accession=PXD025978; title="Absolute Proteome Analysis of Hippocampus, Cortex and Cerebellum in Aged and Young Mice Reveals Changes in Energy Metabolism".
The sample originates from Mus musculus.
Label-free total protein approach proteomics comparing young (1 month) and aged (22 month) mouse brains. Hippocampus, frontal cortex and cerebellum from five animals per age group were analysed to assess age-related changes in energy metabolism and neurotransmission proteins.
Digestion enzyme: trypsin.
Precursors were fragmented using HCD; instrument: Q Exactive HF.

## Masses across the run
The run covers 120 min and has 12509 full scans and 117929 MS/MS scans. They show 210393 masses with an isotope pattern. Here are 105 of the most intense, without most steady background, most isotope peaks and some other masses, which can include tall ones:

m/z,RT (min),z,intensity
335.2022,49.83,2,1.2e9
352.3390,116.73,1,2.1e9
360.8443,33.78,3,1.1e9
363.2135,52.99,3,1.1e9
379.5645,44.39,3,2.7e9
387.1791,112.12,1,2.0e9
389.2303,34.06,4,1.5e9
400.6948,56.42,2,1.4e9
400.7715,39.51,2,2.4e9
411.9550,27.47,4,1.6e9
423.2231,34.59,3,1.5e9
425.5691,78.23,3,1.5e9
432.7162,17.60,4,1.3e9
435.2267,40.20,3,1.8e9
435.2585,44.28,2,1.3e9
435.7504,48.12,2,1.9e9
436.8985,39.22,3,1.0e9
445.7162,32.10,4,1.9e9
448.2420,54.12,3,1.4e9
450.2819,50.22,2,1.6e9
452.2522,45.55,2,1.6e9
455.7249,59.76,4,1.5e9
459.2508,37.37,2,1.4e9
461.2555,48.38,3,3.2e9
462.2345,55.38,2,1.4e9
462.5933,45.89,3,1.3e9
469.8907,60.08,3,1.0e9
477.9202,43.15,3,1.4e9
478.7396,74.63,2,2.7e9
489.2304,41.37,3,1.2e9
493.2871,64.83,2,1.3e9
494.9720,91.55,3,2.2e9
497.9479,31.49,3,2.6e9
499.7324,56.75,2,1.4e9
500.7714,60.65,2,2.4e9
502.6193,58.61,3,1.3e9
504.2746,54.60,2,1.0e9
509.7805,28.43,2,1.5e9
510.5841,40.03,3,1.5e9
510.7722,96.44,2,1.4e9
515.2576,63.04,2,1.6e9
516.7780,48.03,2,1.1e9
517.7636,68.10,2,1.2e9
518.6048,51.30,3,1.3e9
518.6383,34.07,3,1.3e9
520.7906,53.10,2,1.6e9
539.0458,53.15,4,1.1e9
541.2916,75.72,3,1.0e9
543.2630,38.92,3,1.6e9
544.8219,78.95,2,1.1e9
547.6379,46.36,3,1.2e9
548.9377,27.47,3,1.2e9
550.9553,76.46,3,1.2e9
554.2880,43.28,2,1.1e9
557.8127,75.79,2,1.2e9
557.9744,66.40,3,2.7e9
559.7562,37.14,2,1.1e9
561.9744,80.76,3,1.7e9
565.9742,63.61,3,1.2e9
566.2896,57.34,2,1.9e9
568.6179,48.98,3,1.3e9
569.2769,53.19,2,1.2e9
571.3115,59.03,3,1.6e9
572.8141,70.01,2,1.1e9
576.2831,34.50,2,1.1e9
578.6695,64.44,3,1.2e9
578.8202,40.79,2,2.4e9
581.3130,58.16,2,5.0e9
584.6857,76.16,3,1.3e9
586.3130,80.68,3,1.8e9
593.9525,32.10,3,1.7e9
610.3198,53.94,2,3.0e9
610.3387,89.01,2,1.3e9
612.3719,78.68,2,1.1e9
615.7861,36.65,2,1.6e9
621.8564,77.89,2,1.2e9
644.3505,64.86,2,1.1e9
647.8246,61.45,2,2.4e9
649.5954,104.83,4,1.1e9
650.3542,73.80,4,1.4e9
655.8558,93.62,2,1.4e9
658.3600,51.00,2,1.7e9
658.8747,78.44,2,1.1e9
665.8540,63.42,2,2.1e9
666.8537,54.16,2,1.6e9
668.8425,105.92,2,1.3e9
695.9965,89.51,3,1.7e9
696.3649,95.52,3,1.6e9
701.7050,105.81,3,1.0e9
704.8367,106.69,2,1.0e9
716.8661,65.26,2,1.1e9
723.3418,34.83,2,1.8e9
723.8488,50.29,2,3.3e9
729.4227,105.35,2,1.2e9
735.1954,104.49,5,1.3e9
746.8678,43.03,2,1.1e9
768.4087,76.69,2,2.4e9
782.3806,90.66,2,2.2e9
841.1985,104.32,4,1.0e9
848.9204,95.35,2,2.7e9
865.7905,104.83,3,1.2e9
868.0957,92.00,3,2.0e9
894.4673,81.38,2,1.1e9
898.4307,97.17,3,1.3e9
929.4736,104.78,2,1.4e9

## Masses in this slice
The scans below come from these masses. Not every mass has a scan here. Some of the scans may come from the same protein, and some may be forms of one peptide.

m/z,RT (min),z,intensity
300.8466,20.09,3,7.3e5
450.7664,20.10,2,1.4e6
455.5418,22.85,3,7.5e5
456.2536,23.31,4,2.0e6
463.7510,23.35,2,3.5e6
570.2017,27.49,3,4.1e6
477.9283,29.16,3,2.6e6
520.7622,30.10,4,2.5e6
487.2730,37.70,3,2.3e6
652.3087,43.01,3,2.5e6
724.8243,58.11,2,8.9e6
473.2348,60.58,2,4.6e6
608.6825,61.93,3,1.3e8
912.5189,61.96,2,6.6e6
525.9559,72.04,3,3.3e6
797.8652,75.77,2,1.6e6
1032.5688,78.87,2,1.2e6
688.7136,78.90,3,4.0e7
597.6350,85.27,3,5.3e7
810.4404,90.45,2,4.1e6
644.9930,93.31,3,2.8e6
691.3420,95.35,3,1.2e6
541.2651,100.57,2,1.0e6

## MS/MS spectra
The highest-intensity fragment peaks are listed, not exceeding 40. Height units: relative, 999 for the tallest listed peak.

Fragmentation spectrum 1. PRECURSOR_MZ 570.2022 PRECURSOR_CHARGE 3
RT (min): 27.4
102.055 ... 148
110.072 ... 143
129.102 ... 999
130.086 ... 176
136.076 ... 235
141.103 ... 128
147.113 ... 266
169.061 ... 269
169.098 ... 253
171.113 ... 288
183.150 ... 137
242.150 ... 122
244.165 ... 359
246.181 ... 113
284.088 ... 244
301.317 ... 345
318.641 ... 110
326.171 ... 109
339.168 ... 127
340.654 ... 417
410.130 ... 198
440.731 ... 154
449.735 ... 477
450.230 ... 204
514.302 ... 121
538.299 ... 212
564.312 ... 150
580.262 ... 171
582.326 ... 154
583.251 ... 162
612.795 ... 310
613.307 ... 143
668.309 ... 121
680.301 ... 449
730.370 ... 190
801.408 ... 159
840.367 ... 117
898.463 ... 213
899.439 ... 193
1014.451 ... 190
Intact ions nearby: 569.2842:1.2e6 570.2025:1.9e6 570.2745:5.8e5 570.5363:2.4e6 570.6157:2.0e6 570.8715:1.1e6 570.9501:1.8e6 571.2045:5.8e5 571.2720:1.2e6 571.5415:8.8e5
Proposed sequence: none found

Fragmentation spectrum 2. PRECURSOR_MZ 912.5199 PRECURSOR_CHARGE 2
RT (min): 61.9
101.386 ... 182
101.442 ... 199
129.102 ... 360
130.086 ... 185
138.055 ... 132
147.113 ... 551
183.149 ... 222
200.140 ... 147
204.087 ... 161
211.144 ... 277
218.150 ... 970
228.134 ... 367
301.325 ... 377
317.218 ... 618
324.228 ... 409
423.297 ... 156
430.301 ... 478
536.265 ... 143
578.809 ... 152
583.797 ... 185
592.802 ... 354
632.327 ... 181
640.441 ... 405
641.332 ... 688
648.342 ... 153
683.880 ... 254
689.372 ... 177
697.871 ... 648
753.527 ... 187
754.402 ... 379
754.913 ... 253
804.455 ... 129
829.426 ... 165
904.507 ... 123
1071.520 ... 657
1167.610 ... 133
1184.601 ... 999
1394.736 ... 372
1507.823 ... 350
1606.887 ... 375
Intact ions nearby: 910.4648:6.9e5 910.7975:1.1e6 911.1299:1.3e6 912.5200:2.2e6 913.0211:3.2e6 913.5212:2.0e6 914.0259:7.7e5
Proposed sequence: VQTASGQRQDLPILVAK, probability 0.99
Ions assigned:
147.11	y1
218.15	y2
317.22	y3
430.30	y4
640.44	y6
753.53	y7
228.13	b2
1071.52	b10
536.27	b10++
1184.60	b11
592.80	b11++
641.33	b12++
1394.74	b13
697.87	b13++
1507.82	b14
1606.89	b15
129.10	y1-H2O
130.09	y1-NH3
583.80	b11-H2O++
632.33	b12-H2O++
200.14	a2
183.15	internal LP-CO
211.14	internal LP
324.23	internal LPI
423.30	internal PILV

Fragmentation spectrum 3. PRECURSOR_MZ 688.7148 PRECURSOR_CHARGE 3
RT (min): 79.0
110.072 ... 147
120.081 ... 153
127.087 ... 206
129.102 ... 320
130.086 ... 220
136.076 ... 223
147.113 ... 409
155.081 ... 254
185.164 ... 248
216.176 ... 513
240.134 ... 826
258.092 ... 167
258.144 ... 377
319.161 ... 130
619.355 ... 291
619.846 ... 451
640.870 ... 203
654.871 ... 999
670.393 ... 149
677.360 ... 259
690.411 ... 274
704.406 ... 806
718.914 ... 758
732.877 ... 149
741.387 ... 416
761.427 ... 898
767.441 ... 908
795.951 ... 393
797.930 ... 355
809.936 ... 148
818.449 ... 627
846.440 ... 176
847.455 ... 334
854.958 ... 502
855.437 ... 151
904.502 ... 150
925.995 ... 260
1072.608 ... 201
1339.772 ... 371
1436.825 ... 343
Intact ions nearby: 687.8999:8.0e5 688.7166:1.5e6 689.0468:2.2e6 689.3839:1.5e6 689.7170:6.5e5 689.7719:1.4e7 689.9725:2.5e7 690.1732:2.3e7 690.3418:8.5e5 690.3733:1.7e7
Proposed sequence: GTVLCGPPPAVENASLVGVRK, probability 0.90
Ions assigned:
147.11	y1
1072.61	y10
1339.77	y13
670.39	y13++
1436.83	y14
718.91	y14++
767.44	y15++
795.95	y16++
847.46	y17++
258.14	b3
129.10	y1-H2O
130.09	y1-NH3
240.13	b3-H2O
258.09	internal CGP

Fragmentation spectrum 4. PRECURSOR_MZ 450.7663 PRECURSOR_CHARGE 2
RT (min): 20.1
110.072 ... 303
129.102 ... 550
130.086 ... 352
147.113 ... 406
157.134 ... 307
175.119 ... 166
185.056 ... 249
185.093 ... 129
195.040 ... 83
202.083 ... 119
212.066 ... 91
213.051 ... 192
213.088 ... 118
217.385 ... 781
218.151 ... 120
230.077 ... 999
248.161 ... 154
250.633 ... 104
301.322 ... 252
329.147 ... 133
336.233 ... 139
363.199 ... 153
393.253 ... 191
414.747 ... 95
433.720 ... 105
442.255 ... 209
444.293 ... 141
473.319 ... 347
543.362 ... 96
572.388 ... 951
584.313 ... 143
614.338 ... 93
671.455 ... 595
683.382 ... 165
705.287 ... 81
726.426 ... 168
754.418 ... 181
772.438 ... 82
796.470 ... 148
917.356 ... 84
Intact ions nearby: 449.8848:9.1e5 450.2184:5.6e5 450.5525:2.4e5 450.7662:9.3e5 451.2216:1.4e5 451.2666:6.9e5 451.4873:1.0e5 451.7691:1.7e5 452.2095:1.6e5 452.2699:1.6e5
Proposed sequence: DNVVRVAK, probability 0.99
Ions assigned:
147.11	y1
218.15	y2
473.32	y4
572.39	y5
671.46	y6
336.23	y6++
393.25	y7++
230.08	b2
329.15	b3
584.31	b5
683.38	b6
754.42	b7
129.10	y1-H2O
130.09	y1-NH3
212.07	b2-H2O
213.05	b2-NH3
202.08	a2
726.43	a7
442.26	precursor-NH3++

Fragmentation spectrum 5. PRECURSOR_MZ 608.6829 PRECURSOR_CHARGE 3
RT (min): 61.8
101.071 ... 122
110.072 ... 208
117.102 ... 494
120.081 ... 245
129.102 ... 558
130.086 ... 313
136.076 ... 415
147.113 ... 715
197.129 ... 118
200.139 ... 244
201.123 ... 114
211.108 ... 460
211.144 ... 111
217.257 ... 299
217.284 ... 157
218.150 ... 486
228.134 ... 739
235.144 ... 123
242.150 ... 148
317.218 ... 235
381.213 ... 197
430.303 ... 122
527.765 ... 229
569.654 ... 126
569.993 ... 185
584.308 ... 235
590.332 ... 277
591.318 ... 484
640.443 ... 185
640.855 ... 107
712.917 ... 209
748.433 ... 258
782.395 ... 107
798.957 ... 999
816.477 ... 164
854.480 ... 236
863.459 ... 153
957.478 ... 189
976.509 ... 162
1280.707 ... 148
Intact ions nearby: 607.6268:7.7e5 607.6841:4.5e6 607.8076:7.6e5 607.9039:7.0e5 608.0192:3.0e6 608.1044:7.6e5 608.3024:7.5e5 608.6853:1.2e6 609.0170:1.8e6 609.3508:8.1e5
The same neutral mass as scan 2, at another charge and at about the same time. Shared peaks include that scan's b2, y1, y2, y3, y4 and y6.
Proposed sequence: VQTASGQRQDLPILVAK, probability 0.99
Ions assigned:
147.11	y1
218.15	y2
317.22	y3
430.30	y4
640.44	y6
712.92	y13++
748.43	y14++
798.96	y15++
228.13	b2
129.10	y1-H2O
130.09	y1-NH3
201.12	y2-NH3
854.48	y16-NH3++
211.11	b2-NH3
200.14	a2
211.14	internal LP
101.07	Q immonium

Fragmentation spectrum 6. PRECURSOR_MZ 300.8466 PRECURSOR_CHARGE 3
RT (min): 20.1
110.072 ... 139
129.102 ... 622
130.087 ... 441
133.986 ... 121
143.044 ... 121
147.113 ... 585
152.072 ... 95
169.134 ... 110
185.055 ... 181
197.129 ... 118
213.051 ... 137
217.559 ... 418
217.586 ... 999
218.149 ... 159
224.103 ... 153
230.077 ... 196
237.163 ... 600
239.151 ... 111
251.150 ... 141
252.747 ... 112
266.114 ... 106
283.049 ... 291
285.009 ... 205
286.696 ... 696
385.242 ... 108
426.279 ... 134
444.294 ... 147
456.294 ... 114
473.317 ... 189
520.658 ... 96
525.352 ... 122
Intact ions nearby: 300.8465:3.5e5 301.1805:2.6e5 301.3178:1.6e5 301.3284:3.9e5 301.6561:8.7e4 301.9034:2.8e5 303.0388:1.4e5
The same neutral mass as scan 4, in a different charge state and at about the same time. The peaks in common include scan 4's b2, y1, y2 and y4.
Proposed sequence: DNVVRVAK, probability 0.98
Ions assigned:
147.11	y1
218.15	y2
473.32	y4
237.16	y4++
286.70	y5++
230.08	b2
129.10	y1-H2O
130.09	y1-NH3
456.29	y4-NH3
213.05	b2-NH3
426.28	internal VRVA

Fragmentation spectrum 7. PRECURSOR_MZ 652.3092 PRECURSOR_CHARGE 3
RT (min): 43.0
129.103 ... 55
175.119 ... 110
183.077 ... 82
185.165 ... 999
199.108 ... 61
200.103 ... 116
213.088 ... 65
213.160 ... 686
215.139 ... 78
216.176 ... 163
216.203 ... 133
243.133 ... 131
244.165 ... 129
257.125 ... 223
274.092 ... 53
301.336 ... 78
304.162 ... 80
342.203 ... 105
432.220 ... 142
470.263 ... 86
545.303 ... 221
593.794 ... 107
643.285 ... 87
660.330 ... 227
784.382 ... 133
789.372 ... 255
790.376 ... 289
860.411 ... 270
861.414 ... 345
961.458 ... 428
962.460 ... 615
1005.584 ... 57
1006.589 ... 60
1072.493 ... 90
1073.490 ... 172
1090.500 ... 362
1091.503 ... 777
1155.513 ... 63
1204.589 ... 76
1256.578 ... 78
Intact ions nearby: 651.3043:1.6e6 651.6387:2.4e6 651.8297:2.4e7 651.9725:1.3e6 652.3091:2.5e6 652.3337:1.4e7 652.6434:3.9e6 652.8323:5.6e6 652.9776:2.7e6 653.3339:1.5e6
Proposed sequence: AQGMPTLTSTSSEGHPEPK, probability 0.90
Ions assigned:
244.17	y2
470.26	y4
304.16	y5++
1155.51	y11
1256.58	y12
784.38	y15++
200.10	b2
257.13	b3
129.10	y1-H2O
183.08	b2-NH3

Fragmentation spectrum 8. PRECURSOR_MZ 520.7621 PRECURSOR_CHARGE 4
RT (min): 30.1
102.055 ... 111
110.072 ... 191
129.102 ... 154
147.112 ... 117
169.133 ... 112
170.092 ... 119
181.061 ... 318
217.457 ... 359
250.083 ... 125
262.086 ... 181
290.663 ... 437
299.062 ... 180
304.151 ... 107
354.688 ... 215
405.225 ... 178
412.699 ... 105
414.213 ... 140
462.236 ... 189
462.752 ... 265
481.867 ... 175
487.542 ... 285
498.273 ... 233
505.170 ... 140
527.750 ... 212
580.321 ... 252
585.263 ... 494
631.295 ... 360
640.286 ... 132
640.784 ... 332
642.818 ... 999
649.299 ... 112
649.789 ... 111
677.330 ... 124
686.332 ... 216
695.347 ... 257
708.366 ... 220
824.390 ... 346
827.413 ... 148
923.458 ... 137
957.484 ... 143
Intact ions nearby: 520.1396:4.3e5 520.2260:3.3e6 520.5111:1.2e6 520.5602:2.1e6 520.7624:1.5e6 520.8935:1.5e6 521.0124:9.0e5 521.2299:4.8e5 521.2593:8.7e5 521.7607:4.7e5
Proposed sequence: NRTRVAPEASSDSPGLHPTS picked at isotope +1, probability 0.90
Ions assigned:
304.15	y3
708.37	y7
354.69	y7++
462.75	b8++
498.27	b9++
642.82	b12++
686.33	b13++
677.33	b13-H2O++
405.23	internal PGLH
102.06	E immonium
110.07	H immonium

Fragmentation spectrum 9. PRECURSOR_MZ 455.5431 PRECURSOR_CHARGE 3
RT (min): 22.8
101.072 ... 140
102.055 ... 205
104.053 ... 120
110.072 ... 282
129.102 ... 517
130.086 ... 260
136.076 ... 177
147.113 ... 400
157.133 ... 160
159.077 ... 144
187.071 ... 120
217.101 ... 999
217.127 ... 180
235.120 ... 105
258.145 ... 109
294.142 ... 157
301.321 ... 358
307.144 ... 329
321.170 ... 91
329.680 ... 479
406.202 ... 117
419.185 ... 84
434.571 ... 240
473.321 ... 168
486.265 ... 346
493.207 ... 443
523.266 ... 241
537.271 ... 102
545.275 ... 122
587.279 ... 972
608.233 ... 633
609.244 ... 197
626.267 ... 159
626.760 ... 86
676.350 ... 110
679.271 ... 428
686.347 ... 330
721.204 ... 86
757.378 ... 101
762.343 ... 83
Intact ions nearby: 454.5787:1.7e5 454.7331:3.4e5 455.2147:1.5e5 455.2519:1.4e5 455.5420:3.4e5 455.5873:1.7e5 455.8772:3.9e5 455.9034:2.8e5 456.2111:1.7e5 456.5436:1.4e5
Proposed sequence: LDRSDVADGEGCK, probability 0.99
Ions assigned:
147.11	y1
307.14	y3
493.21	y5
608.23	y6
679.27	y7
626.27	y12++
587.28	b5
294.14	b5++
686.35	b6
757.38	b7
129.10	y1-H2O
130.09	y1-NH3
159.08	internal AD-CO
187.07	internal AD
102.06	E immonium

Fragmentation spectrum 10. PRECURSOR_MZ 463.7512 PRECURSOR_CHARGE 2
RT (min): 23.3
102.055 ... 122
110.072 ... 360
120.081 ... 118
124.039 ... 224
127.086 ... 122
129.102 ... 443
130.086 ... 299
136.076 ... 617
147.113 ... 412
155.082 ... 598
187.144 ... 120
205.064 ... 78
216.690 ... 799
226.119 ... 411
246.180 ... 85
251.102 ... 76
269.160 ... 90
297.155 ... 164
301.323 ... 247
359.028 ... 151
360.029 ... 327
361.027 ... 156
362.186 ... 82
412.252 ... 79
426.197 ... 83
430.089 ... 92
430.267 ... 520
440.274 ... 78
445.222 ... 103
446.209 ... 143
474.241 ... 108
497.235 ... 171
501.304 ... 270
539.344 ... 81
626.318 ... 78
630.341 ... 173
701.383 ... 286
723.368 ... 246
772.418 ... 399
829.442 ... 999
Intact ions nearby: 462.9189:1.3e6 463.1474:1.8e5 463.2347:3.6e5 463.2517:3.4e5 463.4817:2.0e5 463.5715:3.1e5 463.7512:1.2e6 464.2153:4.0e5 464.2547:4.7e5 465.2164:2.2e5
Proposed sequence: PGAAEAPSVK, probability 0.99
Ions assigned:
147.11	y1
246.18	y2
430.27	y4
501.30	y5
630.34	y6
701.38	y7
772.42	y8
829.44	y9
155.08	b2
226.12	b3
297.16	b4
426.20	b5
497.24	b6
129.10	y1-H2O
130.09	y1-NH3
412.25	y4-H2O
127.09	a2
269.16	a4
102.06	E immonium

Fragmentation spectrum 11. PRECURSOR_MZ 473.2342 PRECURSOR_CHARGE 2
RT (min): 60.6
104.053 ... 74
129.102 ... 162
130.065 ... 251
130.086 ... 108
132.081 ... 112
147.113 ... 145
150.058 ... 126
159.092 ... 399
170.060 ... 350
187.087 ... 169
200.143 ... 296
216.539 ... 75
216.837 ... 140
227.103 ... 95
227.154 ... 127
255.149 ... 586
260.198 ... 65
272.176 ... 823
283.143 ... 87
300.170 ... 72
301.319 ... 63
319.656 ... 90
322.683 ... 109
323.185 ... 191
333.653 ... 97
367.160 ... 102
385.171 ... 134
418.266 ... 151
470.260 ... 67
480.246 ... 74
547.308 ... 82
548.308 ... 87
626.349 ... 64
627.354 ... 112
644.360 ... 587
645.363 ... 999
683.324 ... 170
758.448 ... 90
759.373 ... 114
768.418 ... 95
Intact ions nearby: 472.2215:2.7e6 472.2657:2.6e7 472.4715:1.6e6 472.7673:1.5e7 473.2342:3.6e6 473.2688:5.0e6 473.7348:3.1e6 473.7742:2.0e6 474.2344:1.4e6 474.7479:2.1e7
Proposed sequence: WDRPQIM, probability 0.85 or WDPRQIM, probability 0.10
The peaks leave doubt about the order of one residue pair.
Ions assigned (top candidate):
150.06	y1
644.36	y5
322.68	y5++
759.37	y6
683.32	b5
333.65	b5-NH3++
104.05	M immonium
159.09	W immonium

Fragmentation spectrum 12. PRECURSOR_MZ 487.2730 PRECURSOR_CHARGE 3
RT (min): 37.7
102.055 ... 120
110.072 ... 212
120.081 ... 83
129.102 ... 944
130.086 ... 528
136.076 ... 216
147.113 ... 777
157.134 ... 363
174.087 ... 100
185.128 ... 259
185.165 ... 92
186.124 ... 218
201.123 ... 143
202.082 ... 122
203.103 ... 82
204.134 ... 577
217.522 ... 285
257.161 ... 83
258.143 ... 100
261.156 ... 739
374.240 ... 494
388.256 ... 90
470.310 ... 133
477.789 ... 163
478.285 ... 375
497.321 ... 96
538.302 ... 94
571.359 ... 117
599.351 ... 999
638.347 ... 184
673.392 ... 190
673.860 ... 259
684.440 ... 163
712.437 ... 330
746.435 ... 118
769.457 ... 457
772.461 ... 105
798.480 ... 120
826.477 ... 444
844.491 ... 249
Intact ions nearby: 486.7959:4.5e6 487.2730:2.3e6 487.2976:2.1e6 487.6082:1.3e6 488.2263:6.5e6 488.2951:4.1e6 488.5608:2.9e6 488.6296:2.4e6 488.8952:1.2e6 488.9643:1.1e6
Proposed sequence: IAAENSLHHVLQK, probability 0.90
Ions assigned:
147.11	y1
388.26	y3
538.30	y9++
638.35	y11++
673.86	y12++
185.13	b2
129.10	y1-H2O
130.09	y1-NH3
257.16	y2-H2O
258.14	y2-NH3
157.13	a2
102.06	E immonium
110.07	H immonium

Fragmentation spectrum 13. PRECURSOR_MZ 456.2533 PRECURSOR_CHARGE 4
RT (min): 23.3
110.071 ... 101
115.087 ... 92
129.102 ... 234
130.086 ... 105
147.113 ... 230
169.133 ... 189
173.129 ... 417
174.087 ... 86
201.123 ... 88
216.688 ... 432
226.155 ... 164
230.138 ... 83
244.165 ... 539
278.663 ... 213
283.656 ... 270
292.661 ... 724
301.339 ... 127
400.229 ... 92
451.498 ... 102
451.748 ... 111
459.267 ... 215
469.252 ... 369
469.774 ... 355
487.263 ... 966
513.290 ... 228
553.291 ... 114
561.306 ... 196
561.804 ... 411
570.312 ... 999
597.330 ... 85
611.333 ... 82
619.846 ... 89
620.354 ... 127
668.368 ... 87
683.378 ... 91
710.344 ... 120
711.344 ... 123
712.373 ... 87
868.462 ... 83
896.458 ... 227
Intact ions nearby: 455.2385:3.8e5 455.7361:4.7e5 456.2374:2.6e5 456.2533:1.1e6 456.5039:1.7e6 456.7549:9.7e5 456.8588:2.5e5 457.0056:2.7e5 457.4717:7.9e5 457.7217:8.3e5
Proposed sequence: MITGAAPISTPVLTFFR, probability 0.50
Ions assigned:
469.25	y3
570.31	y4
683.38	y5
451.75	precursor-H2O++++

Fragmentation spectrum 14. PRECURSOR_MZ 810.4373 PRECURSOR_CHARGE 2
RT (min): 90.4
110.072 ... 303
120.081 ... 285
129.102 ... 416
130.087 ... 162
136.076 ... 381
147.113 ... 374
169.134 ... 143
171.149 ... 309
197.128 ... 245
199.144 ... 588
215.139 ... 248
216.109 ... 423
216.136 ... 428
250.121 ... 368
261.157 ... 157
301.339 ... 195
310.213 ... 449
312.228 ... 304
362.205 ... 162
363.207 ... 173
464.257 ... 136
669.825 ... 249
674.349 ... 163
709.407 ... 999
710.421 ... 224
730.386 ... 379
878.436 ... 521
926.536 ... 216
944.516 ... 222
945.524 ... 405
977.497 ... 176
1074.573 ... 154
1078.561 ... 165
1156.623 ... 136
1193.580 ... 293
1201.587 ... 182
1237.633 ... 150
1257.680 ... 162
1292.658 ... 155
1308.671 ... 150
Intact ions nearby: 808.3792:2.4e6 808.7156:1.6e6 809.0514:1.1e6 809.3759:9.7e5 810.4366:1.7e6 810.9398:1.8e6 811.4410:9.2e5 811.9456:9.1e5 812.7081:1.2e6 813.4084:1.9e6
Proposed sequence: LTIVDTVGFGDQINK, probability 0.90
Ions assigned:
147.11	y1
261.16	y2
674.35	y6
878.44	y8
977.50	y9
1078.56	y10
1193.58	y11
1292.66	y12
215.14	b2
129.10	y1-H2O
130.09	y1-NH3
197.13	b2-H2O
310.21	b3-H2O
120.08	F immonium

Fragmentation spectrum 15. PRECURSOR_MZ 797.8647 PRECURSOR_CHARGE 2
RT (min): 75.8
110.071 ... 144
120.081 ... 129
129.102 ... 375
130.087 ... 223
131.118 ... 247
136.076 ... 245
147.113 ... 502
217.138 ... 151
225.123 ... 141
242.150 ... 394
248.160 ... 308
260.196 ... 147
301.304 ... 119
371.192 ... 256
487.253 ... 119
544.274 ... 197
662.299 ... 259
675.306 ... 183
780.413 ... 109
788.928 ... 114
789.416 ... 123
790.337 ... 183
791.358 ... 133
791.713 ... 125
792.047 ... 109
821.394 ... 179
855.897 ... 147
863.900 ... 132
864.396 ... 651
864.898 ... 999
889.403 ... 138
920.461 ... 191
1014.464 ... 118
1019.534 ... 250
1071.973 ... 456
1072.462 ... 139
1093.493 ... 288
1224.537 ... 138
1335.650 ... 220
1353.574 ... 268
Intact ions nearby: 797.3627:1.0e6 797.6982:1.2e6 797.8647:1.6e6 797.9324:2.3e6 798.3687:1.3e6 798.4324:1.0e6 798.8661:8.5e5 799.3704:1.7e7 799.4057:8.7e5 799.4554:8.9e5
Proposed sequence: LQEMGFVDMGPENK, probability 0.99
Ions assigned:
147.11	y1
487.25	y4
544.27	y5
675.31	y6
790.34	y7
889.40	y8
1093.49	y10
1224.54	y11
1353.57	y12
242.15	b2
371.19	b3
129.10	y1-H2O
130.09	y1-NH3
225.12	b2-NH3
120.08	F immonium

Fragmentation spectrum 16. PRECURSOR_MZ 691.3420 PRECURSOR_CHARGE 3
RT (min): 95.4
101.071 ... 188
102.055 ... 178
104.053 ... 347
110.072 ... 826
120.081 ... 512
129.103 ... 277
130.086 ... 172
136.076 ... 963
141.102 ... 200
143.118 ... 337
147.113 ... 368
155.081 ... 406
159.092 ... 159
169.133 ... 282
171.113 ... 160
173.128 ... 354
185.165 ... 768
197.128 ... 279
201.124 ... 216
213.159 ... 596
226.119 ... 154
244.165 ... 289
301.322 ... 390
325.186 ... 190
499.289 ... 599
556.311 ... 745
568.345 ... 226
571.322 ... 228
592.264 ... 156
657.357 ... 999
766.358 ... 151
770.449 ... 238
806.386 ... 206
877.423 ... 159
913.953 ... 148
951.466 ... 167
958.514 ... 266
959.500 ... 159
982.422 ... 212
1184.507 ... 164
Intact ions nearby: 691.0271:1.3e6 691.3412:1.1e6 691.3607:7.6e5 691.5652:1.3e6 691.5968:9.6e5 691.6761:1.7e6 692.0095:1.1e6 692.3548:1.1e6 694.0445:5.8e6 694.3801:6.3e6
Proposed sequence: ATAPVSFNYYGMITGPPASK, probability 0.90
Ions assigned:
147.11	y1
499.29	y5
556.31	y6
657.36	y7
770.45	y8
958.51	y10
951.47	b9
129.10	y1-H2O
130.09	y1-NH3
155.08	b2-H2O
226.12	b3-H2O
169.13	internal PV-CO
197.13	internal PV
104.05	M immonium
120.08	F immonium
136.08	Y immonium

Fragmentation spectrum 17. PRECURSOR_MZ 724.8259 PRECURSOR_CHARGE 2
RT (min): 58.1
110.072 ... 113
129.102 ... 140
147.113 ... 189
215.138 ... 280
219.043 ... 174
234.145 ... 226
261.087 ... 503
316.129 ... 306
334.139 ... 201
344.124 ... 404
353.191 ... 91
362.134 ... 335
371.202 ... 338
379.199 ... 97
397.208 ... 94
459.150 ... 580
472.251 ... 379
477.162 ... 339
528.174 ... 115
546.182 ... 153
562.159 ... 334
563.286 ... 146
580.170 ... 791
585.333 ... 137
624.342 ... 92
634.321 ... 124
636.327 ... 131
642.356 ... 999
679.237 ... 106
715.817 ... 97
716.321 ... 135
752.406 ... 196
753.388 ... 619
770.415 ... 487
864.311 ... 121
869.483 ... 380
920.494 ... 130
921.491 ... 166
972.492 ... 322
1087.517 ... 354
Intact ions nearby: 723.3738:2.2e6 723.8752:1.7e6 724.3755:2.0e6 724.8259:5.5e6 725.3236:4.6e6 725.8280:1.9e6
Proposed sequence: unidentified

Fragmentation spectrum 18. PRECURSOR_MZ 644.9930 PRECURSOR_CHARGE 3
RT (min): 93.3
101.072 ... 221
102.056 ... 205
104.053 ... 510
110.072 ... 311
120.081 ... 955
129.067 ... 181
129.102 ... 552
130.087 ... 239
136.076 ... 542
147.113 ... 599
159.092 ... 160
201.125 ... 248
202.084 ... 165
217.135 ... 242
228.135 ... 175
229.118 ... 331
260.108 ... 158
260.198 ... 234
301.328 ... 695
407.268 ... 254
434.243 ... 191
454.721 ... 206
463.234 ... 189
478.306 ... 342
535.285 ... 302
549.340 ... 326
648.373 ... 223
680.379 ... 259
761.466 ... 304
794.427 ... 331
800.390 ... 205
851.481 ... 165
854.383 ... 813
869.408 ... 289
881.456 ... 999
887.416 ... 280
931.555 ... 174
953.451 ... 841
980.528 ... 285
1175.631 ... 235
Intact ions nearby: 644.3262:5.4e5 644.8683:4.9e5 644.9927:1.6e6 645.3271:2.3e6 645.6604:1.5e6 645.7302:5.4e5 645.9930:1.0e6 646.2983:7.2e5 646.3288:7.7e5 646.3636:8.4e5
Proposed sequence: GAMLTHENVVSNMAAFLK, probability 0.99
Ions assigned:
147.11	y1
260.20	y2
407.27	y3
478.31	y4
549.34	y5
680.38	y6
794.43	y7
881.46	y8
980.53	y9
129.07	b2
260.11	b3
854.38	b8
953.45	b9
129.10	y1-H2O
130.09	y1-NH3
1175.63	y11-H2O
101.07	a2
202.08	internal SN
102.06	E immonium
104.05	M immonium
110.07	H immonium
120.08	F immonium

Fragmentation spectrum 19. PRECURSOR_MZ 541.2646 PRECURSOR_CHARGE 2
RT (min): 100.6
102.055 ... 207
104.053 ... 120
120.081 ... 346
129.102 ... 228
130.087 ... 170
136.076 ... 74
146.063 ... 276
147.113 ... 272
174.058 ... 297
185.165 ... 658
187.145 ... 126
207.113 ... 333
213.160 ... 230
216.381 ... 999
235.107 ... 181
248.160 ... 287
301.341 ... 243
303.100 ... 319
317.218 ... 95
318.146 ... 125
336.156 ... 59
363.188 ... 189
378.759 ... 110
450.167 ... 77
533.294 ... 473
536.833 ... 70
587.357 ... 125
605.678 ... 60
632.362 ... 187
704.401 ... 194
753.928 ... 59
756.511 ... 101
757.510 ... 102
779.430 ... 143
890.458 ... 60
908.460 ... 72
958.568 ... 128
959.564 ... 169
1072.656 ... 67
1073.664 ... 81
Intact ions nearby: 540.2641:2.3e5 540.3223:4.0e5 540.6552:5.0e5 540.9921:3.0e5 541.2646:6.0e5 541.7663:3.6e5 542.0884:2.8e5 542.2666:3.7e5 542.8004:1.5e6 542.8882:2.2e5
Proposed sequence: (ac)-MEFVLSADK, probability 0.99
Ions assigned:
147.11	y1
533.29	y5
632.36	y6
779.43	y7
908.46	y8
174.06	b1
303.10	b2
450.17	b3
129.10	y1-H2O
130.09	y1-NH3
890.46	y8-H2O
146.06	a1
102.06	E immonium
104.05	M immonium
120.08	F immonium

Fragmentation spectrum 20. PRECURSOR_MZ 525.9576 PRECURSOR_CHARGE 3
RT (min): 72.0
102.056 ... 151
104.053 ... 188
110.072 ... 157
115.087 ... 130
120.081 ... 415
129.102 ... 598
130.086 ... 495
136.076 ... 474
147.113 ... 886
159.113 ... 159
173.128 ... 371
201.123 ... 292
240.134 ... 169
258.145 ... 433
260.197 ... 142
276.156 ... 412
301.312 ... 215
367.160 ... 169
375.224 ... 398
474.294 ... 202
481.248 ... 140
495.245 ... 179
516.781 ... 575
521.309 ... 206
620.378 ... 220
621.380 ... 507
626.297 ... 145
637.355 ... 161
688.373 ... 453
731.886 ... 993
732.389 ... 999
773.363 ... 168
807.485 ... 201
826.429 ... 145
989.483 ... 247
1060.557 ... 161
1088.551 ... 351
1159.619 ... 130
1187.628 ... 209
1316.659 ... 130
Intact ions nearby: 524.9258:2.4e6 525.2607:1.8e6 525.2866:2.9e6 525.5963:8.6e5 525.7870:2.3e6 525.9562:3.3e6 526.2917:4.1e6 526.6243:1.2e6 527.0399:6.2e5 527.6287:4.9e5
Proposed sequence: ISGLREPWYVVEK, probability 0.99
Ions assigned:
147.11	y1
276.16	y2
375.22	y3
474.29	y4
637.36	y5
688.37	y11++
731.89	y12++
201.12	b2
258.15	b3
129.10	y1-H2O
130.09	y1-NH3
1187.63	y9-H2O
240.13	b3-H2O
173.13	a2
102.06	E immonium
136.08	Y immonium
732.39	y12++ 13C

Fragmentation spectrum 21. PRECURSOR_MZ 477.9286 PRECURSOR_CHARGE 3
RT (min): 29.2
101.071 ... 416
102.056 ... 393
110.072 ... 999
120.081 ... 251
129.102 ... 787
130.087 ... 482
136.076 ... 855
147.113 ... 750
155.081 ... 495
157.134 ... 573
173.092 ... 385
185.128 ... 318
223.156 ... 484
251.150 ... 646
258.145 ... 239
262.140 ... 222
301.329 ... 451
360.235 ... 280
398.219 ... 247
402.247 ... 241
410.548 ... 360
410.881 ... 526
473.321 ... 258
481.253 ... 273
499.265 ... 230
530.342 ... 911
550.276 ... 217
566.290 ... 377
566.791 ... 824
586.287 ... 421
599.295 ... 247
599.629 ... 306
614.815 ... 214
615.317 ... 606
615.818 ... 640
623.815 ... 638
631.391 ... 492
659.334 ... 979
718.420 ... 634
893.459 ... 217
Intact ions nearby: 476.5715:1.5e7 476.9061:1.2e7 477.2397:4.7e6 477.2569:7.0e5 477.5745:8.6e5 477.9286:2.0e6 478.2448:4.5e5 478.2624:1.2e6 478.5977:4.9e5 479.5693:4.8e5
Proposed sequence: HLFTSQSTGIGRK, probability 0.99
Ions assigned:
147.11	y1
360.24	y3
473.32	y4
530.34	y5
631.39	y6
718.42	y7
251.15	b2
398.22	b3
499.27	b4
129.10	y1-H2O
130.09	y1-NH3
481.25	b4-H2O
223.16	a2
101.07	Q immonium
110.07	H immonium
120.08	F immonium

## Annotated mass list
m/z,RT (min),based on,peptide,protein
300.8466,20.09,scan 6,DNVVRVAK,Ncan
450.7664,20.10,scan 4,DNVVRVAK,Ncan
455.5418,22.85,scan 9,LDRSDVADGEGCK,Lonp2
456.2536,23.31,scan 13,MITGAAPISTPVLTFFR (uncertain),"Acsl5, if the peptide is right"
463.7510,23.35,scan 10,PGAAEAPSVK,Ncan
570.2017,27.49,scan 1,not assigned,-
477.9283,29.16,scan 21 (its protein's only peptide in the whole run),HLFTSQSTGIGRK,Ephx4 (rests on one peptide)
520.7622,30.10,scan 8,NRTRVAPEASSDSPGLHPTS picked at isotope +1,Trmu
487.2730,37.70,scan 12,IAAENSLHHVLQK,Trmu
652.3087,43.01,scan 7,AQGMPTLTSTSSEGHPEPK,Ncan
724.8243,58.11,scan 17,not assigned,-
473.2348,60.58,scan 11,WDRPQIM,Ncan
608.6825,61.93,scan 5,VQTASGQRQDLPILVAK,Ncan
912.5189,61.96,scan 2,VQTASGQRQDLPILVAK,Ncan
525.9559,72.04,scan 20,ISGLREPWYVVEK,Trmu
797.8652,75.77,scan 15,LQEMGFVDMGPENK,Septin10
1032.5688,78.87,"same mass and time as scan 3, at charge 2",GTVLCGPPPAVENASLVGVRK,Ncan
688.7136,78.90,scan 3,GTVLCGPPPAVENASLVGVRK,Ncan
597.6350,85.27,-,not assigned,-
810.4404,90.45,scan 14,LTIVDTVGFGDQINK,Septin11
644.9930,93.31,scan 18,GAMLTHENVVSNMAAFLK,Acsl5
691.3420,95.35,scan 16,ATAPVSFNYYGMITGPPASK,Brox
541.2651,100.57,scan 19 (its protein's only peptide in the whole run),(ac)-MEFVLSADK,Or10ag57 (rests on one peptide)

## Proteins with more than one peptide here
- Scans 2, 3, 4, 5, 6, 7, 10 and 11: 6 peptides of Neurocan core protein (Ncan, P55066). These scans cover residues 80-104, 589-598, 859-877, 1163-1183 and 1216-1222 of its 1268 residues.
- Scans 8, 12 and 20: 3 peptides of Mitochondrial tRNA-specific 2-thiouridylase 1 (Trmu, Q9DAT5). These scans cover residues 203-215, 270-282 and 398-417 of its 417 residues.